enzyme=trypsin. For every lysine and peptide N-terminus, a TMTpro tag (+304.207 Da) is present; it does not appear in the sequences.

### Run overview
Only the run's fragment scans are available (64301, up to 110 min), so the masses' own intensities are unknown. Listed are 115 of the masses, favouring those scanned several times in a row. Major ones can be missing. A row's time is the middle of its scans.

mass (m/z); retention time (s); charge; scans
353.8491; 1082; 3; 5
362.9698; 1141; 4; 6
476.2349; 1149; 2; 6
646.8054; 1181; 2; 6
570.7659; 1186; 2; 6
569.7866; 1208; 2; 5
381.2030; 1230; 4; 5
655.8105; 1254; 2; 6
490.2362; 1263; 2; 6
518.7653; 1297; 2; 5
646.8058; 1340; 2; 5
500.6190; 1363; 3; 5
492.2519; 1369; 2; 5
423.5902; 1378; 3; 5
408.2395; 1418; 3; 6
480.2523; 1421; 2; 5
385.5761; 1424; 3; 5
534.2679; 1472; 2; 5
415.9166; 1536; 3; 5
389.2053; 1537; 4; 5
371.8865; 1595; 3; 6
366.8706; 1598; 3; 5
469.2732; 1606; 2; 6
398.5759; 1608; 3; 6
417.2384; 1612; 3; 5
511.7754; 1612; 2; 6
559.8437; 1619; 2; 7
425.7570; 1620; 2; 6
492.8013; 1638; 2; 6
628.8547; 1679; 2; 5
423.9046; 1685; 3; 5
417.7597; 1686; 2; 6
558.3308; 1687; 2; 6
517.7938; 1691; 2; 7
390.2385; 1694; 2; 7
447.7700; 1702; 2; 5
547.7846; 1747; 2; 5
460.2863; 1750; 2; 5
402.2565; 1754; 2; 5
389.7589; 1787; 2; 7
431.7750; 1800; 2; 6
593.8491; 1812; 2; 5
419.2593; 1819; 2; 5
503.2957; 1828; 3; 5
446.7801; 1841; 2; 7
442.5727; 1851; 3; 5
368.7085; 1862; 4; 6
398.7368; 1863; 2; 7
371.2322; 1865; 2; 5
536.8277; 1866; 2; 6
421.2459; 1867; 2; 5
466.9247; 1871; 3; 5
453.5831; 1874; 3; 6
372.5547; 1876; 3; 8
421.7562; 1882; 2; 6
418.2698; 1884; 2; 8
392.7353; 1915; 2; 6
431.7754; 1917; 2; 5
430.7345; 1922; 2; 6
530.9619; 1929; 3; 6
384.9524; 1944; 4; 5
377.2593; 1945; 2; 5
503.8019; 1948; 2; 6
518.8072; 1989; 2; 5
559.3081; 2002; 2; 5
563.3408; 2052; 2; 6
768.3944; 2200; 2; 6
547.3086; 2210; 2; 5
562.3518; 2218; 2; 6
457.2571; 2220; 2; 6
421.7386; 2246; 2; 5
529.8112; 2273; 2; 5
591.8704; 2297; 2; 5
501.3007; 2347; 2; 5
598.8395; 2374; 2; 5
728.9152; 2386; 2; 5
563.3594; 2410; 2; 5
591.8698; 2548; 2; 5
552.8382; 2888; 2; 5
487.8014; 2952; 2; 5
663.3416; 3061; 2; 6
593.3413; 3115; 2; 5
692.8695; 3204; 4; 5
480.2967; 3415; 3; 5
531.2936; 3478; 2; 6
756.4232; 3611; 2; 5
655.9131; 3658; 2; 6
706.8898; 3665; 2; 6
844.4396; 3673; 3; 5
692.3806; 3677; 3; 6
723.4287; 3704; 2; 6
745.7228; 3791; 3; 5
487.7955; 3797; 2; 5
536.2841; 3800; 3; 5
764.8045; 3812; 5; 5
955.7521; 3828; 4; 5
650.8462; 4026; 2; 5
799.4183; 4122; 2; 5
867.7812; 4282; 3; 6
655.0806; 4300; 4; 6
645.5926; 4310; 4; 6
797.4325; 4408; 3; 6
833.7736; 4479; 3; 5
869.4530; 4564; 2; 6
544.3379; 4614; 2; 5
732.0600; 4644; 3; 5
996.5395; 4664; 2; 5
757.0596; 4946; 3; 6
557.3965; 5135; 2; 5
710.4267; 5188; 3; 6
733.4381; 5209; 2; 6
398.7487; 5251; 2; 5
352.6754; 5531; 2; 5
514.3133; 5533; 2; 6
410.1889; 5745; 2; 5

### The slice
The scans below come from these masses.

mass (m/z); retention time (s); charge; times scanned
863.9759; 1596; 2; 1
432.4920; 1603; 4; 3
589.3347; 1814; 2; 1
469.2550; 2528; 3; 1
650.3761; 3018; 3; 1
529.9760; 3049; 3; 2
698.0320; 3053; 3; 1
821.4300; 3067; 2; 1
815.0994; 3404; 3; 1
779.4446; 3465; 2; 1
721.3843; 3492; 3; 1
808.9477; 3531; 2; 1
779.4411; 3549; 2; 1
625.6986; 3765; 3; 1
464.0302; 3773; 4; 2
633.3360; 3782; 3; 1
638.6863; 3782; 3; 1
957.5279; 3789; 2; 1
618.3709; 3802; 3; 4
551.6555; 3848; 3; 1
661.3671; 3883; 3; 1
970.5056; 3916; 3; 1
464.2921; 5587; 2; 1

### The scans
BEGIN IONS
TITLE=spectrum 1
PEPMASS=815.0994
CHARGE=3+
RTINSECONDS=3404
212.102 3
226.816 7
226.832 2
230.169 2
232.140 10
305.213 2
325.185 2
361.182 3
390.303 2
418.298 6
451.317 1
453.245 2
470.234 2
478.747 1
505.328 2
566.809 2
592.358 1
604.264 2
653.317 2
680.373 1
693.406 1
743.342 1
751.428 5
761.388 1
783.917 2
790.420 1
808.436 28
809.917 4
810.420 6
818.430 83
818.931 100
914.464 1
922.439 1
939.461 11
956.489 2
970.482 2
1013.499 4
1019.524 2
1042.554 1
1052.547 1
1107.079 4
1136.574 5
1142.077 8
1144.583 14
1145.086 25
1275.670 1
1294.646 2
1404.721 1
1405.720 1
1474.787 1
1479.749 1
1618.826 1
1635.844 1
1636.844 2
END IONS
Assignment: LSSTDPNLQNIPVRNEEGR
Estimated confidence: firm
Other contenders: none found
Peak assignments:
y14++ 13C	818.93
y14++	818.43
b5	808.44
y8-NH3	939.46
y2	232.14
b1	418.30
y14-NH3++ 13C	810.42
y14-NH3++	809.92
y18++	1013.50
y3	361.18
internal-PN	212.10
b7	1019.52
y8	956.49
y5	604.26
a1	390.30
y14 13C	1636.84
intact tag	305.21
b2	505.33
y11-NH3	1294.65
y8-NH3++	470.23
internal-PNLQ	453.25
internal-PNL	325.19
b3	592.36
y8++	478.75
y9-NH3	1052.55
b5-H2O	790.42
y14	1635.84
y14-NH3	1618.83
internal-PNLQNI	680.37
y13-NH3++	761.39
y6-NH3	743.34
b4	693.41

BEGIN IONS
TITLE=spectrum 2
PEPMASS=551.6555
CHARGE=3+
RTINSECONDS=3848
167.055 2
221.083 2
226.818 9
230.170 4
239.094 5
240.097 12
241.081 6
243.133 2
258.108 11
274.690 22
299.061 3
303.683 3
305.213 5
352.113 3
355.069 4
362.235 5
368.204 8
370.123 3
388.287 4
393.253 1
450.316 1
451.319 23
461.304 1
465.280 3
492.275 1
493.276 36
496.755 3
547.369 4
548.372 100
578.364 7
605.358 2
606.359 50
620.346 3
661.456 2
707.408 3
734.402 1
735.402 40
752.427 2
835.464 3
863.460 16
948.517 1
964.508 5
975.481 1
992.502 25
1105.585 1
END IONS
Assignment: GMIEQEIPK
Estimated confidence: firm
Other contenders: none found
Peak assignments:
y2	548.37
b3	606.36
b4	735.40
b2	493.28
b6	992.50
y1	451.32
y2++	274.69
b5	863.46
internal-EQ-H2O	240.10
internal-EQ	258.11
a3	578.36
a6	964.51
intact tag	305.21
b1	362.24
a4	707.41
a5	835.46
a2	465.28
internal-IE	243.13
y3	661.46
b7	1105.59
b6-NH3	975.48

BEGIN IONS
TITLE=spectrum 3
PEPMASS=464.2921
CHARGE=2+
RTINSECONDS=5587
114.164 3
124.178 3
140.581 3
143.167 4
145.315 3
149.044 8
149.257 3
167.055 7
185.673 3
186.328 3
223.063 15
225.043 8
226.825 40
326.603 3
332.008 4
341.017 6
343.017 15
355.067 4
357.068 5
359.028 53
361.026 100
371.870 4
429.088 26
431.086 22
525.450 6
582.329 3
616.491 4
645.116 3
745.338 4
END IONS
Assignment: no reliable match

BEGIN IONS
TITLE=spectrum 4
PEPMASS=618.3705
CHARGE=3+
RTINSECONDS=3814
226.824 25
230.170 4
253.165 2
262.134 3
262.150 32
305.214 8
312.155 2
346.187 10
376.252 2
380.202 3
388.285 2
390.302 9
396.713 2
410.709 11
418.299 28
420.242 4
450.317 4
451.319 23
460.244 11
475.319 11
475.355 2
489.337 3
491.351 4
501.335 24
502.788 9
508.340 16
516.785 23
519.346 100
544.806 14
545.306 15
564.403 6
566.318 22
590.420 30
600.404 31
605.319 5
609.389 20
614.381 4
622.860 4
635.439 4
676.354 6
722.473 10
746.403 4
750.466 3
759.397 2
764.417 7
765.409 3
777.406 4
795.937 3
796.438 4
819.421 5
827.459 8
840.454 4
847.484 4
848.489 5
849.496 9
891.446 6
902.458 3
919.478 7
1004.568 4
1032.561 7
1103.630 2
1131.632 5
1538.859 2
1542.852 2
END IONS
Assignment: RDDEVIVLTGK
Estimated confidence: firm
Other contenders: none found
Peak assignments:
y1	451.32
b6++	516.79
b7++	566.32
y3	609.39
y2	508.34
b4++	410.71
b5++	460.24
y4	722.47
b3++	346.19
intact tag	305.21
b6	1032.56
b5	919.48
b7	1131.63
b8++	622.86
a6	1004.57
b5-NH3	902.46
a7	1103.63
Probably co-isolated: DQGATNLTDALK, charge 3, m/z 619.02; its peaks: y2 564.40, b3 605.32, y3 635.44, b4 676.35, y4 750.47, b5 777.41, b6 891.45

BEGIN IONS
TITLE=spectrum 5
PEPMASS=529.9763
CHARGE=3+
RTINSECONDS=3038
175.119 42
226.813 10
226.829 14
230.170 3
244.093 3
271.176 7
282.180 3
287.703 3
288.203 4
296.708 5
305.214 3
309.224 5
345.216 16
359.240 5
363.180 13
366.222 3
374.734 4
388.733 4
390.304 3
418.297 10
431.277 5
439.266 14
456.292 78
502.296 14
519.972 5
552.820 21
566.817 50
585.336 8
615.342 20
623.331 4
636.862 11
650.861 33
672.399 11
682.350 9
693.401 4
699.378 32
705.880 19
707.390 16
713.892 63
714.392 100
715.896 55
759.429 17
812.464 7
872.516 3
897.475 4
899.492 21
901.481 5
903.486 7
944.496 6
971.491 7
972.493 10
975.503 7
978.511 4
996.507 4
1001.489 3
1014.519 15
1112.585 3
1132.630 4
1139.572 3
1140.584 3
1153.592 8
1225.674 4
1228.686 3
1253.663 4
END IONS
Assignment: IRDSINEPALR
Estimated confidence: firm
Other contenders: none found
Peak assignments:
y4	456.29
b7++	566.82
y1	175.12
b9++	650.86
y6	699.38
y8	899.49
b8++	615.34
b4-NH3	759.43
b3++	345.22
y9	1014.52
b6++	502.30
y4-NH3	439.27
b3-NH3	672.40
b1	418.30
y6-NH3	682.35
y10-NH3	1153.59
y5	585.34
y7	812.46
y2-NH3	271.18
y3	359.24
y9-H2O	996.51
b4++	388.73
y2	288.20
b7	1132.63
intact tag	305.21
b2++	287.70
b5-NH3	872.52
a1	390.30
internal-NE	244.09
internal-PAL	282.18

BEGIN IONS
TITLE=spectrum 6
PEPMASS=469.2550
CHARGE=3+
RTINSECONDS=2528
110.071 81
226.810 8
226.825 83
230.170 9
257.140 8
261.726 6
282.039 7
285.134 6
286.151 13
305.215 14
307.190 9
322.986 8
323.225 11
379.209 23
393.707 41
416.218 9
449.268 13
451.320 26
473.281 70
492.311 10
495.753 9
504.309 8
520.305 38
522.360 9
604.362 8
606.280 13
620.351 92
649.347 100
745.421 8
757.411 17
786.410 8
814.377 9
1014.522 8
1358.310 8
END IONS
Assignment: SGAEHFGLQR
Estimated confidence: firm
Other contenders: none found
Peak assignments:
b4	649.35
y5	620.35
imm(H)	110.07
y4	473.28
b5++	393.71
b3	520.31
y6++	379.21
y6	757.41
intact tag	305.22
y2-NH3	286.15
b2	449.27
a3	492.31
b7++	495.75
internal-HF-CO	257.14
b5	786.41
internal-HF	285.13

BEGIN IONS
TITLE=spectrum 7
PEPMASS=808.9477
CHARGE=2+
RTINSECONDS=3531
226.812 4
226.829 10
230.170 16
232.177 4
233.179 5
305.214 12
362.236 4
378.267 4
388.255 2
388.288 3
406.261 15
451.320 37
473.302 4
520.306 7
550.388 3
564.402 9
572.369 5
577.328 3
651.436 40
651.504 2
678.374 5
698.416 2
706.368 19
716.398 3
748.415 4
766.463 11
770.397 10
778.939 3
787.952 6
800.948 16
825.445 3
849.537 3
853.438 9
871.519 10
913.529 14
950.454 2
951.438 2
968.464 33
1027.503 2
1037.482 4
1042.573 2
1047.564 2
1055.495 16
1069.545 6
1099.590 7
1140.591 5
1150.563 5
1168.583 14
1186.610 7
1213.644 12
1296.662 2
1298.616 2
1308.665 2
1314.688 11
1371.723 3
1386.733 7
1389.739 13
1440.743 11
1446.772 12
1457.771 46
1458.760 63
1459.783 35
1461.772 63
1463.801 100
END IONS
Assignment: no peptide assigned

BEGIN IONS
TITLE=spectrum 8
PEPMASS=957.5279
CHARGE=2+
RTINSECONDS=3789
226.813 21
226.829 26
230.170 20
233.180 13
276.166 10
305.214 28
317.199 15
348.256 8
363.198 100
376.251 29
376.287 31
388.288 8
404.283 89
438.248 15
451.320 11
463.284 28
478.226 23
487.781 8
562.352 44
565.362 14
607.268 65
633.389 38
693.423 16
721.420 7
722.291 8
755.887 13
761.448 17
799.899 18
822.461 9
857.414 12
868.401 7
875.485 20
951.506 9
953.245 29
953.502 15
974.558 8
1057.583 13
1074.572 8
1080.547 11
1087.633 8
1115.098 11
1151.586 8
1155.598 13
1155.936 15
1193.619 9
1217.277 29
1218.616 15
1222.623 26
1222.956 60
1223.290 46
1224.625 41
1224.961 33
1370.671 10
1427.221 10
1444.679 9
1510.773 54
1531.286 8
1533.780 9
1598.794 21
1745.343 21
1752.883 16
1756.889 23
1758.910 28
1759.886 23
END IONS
Assignment: VPGYLEEEGANK
Estimated confidence: firm
Other contenders: none found
Peak assignments:
b1	404.28
y11	1510.77
a1	376.29
intact tag	305.21
y4	693.42
y2	565.36
y11++	755.89
y7	1080.55
y1	451.32
y5	822.46
y6	951.51
b7-H2O	1074.57
b4	721.42

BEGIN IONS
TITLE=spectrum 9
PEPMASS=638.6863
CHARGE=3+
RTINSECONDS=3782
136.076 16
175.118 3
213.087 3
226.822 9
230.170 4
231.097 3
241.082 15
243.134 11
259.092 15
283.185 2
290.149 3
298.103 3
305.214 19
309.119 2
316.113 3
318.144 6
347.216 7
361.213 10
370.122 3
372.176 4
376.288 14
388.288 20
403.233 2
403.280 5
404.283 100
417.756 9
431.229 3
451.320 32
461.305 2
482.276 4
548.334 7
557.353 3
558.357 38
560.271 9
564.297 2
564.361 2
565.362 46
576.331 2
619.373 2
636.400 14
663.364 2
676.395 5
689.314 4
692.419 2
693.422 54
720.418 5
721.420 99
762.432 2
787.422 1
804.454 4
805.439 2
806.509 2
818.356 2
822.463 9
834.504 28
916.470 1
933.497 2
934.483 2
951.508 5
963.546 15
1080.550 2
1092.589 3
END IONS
The same neutral mass as scan 8, at another charge and at about the same time. Shared peaks include scan 8's b1, b4, y1, y2, y4, y5, y6 and y7.
Assignment: VPGYLEEEGANK
Estimated confidence: firm
Other contenders: none found
Peak assignments:
b1	404.28
b4	721.42
y4	693.42
y2	565.36
b3	558.36
y1	451.32
b5	834.50
intact tag	305.21
imm(Y)	136.08
internal-EE-H2O	241.08
b6	963.55
internal-EE	259.09
y3	636.40
a1	376.29
internal-LE	243.13
y5	822.46
internal-PGYLE	560.27
y2-NH3	548.33
y4++	347.22
internal-PGY	318.14
y4-NH3	676.40
y6	951.51
internal-PGYLEE	689.31
y5-H2O	804.45
internal-LEE	372.18
internal-EE-CO	231.10
b7	1092.59
internal-EEG-H2O	298.10
internal-EEG	316.11
internal-PGYL	431.23
y3-NH3	619.37
y2++	283.19
y5-NH3	805.44
y6-H2O	933.50
a5	806.51
y6-NH3	934.48
y7	1080.55

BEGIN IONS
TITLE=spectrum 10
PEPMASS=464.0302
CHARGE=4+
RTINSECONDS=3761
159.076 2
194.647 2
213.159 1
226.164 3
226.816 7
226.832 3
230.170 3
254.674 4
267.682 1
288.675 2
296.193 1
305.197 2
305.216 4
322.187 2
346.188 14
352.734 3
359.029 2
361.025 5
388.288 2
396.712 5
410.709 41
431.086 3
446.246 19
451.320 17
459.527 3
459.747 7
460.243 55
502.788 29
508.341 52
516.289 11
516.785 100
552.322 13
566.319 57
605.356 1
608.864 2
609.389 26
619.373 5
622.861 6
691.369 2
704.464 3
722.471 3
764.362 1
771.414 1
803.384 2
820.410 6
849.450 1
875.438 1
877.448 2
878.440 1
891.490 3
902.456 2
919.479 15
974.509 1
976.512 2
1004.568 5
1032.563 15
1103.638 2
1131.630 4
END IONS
The same neutral mass as scan 4, in a different charge state. Shared peaks include scan 4's b6++, b7, b7++, b8++, y1, y2, y3 and y4.
Assignment: RDDEVIVLTGK
Estimated confidence: firm
Other contenders: none found
Peak assignments:
b6++	516.79
b7++	566.32
b5++	460.24
y2	508.34
b4++	410.71
y3	609.39
y1	451.32
b6	1032.56
b5	919.48
b3++	346.19
b8++	622.86
b4	820.41
a6	1004.57
b7	1131.63
intact tag	305.22
y2++	254.67
y4-H2O	704.46
y4	722.47
parent-H2O++++	459.53
y1++	226.16
y4-H2O++	352.73
a5	891.49
internal-TG	159.08
b3	691.37
b2++	288.68
b4-NH3	803.38
a7	1103.64
y3++	305.20
b5-NH3	902.46
internal-VI	213.16
y3-H2O++	296.19

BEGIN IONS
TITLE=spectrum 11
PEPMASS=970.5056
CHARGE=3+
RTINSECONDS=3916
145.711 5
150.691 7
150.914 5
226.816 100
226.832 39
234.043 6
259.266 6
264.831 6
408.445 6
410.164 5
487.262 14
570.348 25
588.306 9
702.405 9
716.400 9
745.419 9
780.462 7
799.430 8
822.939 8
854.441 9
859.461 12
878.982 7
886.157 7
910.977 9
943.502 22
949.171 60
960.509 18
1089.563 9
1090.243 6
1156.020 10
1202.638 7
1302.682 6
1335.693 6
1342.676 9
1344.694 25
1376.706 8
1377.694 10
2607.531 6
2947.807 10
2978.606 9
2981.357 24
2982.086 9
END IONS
Assignment: SSKLDYEM(ox)ELETGTLTPSQR
Estimated confidence: good
Other contenders: none found
Peak assignments:
parent-CH4SO+++	949.17
b5++	570.35
y9	960.51
y4	487.26
y8	859.46
b7++	716.40
y5	588.31
b10++	910.98
b9++	854.44
y10	1089.56
y11	1202.64

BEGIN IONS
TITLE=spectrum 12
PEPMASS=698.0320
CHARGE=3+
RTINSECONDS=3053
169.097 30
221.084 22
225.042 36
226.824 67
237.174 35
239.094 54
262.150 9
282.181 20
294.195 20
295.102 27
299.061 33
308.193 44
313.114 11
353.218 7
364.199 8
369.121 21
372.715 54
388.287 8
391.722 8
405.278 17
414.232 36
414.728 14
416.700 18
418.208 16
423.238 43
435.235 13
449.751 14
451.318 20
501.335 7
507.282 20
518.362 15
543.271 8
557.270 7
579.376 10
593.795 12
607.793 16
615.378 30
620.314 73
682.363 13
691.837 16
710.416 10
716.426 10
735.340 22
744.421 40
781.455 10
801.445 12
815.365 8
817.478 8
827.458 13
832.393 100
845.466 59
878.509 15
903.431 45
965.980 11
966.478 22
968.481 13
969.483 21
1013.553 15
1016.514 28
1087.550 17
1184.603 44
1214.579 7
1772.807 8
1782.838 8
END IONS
Assignment: DRYENMTPAMQK
Estimated confidence: good
Other contenders: none found
Peak assignments:
y1	451.32
b7++	607.79
b9++	691.84
y5	878.51
y3	710.42
y2	579.38
y4	781.46
b7	1214.58
b6++	557.27

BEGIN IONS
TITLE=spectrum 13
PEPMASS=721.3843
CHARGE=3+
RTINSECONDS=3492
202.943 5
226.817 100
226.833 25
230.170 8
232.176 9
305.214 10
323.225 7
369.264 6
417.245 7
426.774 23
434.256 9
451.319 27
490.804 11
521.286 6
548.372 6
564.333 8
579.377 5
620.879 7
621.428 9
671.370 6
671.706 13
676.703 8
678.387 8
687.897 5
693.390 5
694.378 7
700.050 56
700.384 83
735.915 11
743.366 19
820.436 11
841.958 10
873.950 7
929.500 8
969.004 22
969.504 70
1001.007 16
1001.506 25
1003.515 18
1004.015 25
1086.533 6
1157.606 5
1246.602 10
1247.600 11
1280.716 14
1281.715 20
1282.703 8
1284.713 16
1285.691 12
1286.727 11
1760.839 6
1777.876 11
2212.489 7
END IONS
Assignment: KDQFLDNM(ox)ELER
Estimated confidence: good
Other contenders: none found
Peak assignments:
parent-CH4SO+++ 13C	700.38
parent-CH4SO+++	700.05
b2++	426.77
y6-CH4SO	743.37
y10-CH4SO 13C	1247.60
b3++	490.80
intact tag	305.21
y10-CH4SO	1246.60
b6++	678.39
b4++	564.33
b5++	620.88
y3	417.25
b1++	369.26

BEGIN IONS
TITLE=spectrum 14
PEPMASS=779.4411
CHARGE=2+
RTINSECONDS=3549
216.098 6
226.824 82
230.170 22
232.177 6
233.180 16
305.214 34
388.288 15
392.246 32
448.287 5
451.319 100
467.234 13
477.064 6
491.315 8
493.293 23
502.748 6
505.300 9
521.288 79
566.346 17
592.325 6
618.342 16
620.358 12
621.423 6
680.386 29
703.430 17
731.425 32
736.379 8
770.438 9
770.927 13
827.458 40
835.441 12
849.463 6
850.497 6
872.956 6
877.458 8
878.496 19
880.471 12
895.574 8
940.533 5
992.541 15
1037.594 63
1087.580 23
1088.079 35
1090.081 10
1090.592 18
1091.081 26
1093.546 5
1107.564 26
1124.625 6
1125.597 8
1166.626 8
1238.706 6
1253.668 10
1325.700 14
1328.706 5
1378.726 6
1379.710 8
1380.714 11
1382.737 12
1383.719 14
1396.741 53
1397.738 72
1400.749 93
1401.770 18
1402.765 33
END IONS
Assignment: SQ(deam)PIFNDK
Estimated confidence: firm
Other contenders: none found
Peak assignments:
y1	451.32
b2	521.29
y6	1037.59
y4	827.46
intact tag	305.21
b4	731.43
b1	392.25
y3	680.39
b7	1107.56
a2	493.29
b5	878.50
y2	566.35
a4	703.43
b3	618.34
b6	992.54
parent-NH3++	770.93
parent-H2O++	770.44
y7	1166.63
a5	850.50
y5	940.53

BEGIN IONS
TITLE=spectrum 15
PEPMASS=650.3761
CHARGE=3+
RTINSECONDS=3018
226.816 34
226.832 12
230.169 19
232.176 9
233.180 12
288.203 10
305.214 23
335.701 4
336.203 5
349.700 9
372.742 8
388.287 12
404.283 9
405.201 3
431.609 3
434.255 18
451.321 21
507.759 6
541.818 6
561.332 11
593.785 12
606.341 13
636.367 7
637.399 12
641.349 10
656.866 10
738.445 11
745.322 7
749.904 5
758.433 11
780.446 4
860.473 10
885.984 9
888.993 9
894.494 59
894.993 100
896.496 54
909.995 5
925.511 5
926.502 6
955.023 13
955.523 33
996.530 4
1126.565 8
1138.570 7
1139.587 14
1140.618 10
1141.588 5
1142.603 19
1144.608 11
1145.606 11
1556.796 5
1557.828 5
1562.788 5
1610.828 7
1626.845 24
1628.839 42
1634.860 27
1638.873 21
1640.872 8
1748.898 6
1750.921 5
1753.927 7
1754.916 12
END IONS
Assignment: ESKEETWK
Estimated confidence: good
Other contenders: none found
Peak assignments:
intact tag	305.21
y1	451.32
b1	434.26
b5++	606.34
y2	637.40
y7++	758.43
y3	738.45
b6++	656.87
b4++	541.82
b7++	749.90
y5	996.53

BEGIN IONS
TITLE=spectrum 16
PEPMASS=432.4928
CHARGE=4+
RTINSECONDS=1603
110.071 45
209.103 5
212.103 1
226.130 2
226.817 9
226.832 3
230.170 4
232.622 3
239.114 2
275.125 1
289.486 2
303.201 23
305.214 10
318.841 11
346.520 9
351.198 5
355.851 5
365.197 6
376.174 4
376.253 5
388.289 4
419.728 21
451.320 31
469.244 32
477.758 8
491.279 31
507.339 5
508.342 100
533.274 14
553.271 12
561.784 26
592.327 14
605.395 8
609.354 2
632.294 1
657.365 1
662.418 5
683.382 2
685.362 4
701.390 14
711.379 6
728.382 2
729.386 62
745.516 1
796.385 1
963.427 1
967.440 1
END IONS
Assignment: ADTHHAQGPGK
Estimated confidence: firm
Other contenders: none found
Peak assignments:
y2	508.34
b4	729.39
imm(H)	110.07
b6++	469.24
y1	451.32
b2	491.28
b8++	561.78
y3++	303.20
b3	592.33
b7++	533.27
a4	701.39
b8-NH3++	553.27
intact tag	305.21
y3	605.40
b4++	365.20
b4-H2O	711.38
b1	376.25
y4	662.42
internal-HA	209.10
b7+++	355.85
internal-THH	376.17
internal-TH	239.11
b5+++	289.49
internal-HH	275.13
internal-GPG	212.10

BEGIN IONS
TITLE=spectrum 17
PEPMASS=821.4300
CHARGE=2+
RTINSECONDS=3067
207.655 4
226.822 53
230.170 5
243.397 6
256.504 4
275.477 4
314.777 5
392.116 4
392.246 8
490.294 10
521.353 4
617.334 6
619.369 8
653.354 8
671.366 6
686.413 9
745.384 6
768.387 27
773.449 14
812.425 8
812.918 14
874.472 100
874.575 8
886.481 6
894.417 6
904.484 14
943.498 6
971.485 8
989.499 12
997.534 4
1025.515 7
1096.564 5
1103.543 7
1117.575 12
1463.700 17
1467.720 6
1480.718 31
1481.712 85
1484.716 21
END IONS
Assignment: SFNN(deam)GSIAGTVNR
Estimated confidence: firm
Other contenders: none found
Peak assignments:
y9	874.47
b4	768.39
parent-NH3++	812.92
y10	989.50
y10-H2O	971.49
b3	653.35
b1	392.25
parent-H2O++	812.43
y11	1103.54
b7	1025.52
b6-H2O	894.42
y6	617.33
b12	1467.72
b8	1096.56

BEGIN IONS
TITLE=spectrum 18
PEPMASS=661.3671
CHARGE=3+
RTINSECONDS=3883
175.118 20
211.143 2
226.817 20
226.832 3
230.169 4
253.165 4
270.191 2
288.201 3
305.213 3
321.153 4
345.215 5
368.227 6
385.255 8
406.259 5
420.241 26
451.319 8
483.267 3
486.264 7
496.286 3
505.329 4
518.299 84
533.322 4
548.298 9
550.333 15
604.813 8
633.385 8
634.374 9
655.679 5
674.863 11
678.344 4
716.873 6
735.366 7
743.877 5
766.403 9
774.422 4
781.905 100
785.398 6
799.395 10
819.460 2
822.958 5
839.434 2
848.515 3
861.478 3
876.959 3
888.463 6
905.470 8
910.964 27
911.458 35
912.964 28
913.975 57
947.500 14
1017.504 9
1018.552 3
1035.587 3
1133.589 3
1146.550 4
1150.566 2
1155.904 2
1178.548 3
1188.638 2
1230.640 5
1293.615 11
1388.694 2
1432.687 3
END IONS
Assignment: TVETPDLRTDLVYR
Estimated confidence: firm
Other contenders: none found
Peak assignments:
y8++	518.30
y1	175.12
y4	550.33
b6	947.50
y11++	674.86
y6	766.40
b3	634.37
y7-NH3	905.47
internal-DLRT	486.26
b10++	716.87
y10-NH3	1230.64
b12++	822.96
b1	406.26
y2-NH3	321.15
b2	505.33
y8	1035.59
intact tag	305.21
y9-NH3	1133.59
y8-NH3	1018.55
Probably co-isolated: DLRFEENFNQPIR, charge 3, m/z 661.35; its peaks: y2 288.20, y3 385.26, b2 533.32, y6 774.42, y7 888.46, y8 1017.50, y9 1146.55, y10 1293.62

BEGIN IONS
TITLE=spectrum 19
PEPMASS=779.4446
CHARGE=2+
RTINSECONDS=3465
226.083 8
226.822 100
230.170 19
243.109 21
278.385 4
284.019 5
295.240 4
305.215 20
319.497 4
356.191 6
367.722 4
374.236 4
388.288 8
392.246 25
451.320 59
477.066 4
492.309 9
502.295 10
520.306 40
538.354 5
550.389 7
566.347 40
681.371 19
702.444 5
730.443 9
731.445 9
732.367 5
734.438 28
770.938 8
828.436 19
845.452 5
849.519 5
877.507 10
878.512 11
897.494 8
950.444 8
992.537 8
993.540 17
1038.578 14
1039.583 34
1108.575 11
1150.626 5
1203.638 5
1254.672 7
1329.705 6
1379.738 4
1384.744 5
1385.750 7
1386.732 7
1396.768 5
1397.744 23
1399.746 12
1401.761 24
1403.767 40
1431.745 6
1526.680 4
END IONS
The same precursor as scan 14. A modification may sit on another residue here, which would move the fragments between the two sites. Shared peaks include that scan's b1, b6, y1 and y2.
Assignment: SQPIFN(deam)DK
Estimated confidence: firm
Other contenders: none found
Peak assignments:
y1	451.32
y2	566.35
b2	520.31
b1	392.25
intact tag	305.22
y3	681.37
y4	828.44
y6	1038.58
b5 13C	878.51
b2-H2O	502.30
b5	877.51
b4	730.44
a2	492.31
b6	992.54
parent-NH3++	770.94
a4	702.44
a5	849.52

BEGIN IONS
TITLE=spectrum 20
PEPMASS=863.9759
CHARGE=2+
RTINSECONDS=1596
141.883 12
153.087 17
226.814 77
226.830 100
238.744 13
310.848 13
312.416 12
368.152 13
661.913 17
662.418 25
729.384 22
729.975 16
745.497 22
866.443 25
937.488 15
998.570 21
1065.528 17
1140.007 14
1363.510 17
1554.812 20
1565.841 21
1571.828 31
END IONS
Assignment: ADTHHAQGPGK
Estimated confidence: good
Other contenders: none found
Peak assignments:
y4	662.42
b5	866.44
b4	729.38
y7	998.57
b7	1065.53
b6	937.49

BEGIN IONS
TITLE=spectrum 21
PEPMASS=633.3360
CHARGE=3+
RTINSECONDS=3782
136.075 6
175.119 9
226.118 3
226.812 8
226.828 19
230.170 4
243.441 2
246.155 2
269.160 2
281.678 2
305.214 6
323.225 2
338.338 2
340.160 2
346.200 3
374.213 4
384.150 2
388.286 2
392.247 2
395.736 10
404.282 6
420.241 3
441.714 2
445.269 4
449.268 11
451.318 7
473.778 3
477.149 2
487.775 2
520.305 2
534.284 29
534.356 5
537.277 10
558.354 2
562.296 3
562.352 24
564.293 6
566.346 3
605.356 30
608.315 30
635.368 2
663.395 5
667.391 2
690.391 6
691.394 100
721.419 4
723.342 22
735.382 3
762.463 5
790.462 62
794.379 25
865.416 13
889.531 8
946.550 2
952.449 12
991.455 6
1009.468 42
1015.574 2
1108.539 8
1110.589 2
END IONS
Assignment: SGLEVVGSAADAYQAR
Estimated confidence: firm
Other contenders: none found
Peak assignments:
b4	691.39
b5	790.46
y10	1009.47
y5	608.32
y7	794.38
b3	562.35
y6	723.34
y8	865.42
y9	952.45
b2	449.27
y4	537.28
y1	175.12
y11	1108.54
b6	889.53
imm(Y)	136.08
intact tag	305.21
y10-H2O	991.46
a4	663.40
a5	762.46
a3	534.36
y3	374.21
b8-H2O	1015.57
b7	946.55
b1	392.25
y2	246.16

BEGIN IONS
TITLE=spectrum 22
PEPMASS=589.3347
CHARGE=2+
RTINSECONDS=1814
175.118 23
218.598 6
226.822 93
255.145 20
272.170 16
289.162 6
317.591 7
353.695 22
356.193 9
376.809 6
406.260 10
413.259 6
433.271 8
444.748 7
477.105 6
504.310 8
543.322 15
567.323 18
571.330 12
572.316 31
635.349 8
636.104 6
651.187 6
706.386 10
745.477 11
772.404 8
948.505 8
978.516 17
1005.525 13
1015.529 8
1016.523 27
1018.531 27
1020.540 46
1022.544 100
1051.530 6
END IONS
Assignment: THYVTPR
Estimated confidence: firm
Other contenders: none found
Peak assignments:
y1	175.12
y2-NH3	255.15
y2	272.17
b2	543.32
b3	706.39
b1	406.26
y3-NH3	356.19
y5	635.35
y6	772.40
b5-H2O++	444.75

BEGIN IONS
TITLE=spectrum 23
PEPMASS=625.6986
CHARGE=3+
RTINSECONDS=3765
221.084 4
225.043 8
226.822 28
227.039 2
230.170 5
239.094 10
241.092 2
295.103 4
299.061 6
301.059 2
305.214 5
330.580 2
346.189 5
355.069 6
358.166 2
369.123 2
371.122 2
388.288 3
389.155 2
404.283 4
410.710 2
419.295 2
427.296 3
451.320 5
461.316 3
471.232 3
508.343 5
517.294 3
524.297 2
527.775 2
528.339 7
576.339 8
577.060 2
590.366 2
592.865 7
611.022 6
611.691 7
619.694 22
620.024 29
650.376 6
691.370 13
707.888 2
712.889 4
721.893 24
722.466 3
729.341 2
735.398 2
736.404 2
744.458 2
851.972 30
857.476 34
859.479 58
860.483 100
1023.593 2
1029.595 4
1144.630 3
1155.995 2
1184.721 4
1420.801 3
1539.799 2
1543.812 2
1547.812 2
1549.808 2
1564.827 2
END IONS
Assignment: not identified

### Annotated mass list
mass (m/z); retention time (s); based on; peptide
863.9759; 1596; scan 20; ADTHHAQGPGK
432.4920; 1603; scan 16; ADTHHAQGPGK
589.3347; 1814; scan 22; THYVTPR
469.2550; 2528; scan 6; SGAEHFGLQR
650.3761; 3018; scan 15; ESKEETWK
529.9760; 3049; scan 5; IRDSINEPALR
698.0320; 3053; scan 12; DRYENMTPAMQK
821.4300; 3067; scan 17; SFNN(deam)GSIAGTVNR
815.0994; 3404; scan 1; LSSTDPNLQNIPVRNEEGR
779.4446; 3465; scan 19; SQPIFN(deam)DK
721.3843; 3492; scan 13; KDQFLDNM(ox)ELER
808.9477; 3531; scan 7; unlabelled
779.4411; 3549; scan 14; SQ(deam)PIFNDK
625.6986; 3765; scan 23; unlabelled
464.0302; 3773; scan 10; RDDEVIVLTGK
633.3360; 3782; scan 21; SGLEVVGSAADAYQAR
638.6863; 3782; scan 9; VPGYLEEEGANK
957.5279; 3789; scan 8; VPGYLEEEGANK
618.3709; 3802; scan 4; RDDEVIVLTGK
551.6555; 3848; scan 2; GMIEQEIPK
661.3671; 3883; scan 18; TVETPDLRTDLVYR
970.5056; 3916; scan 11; SSKLDYEM(ox)ELETGTLTPSQR
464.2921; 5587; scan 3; unlabelled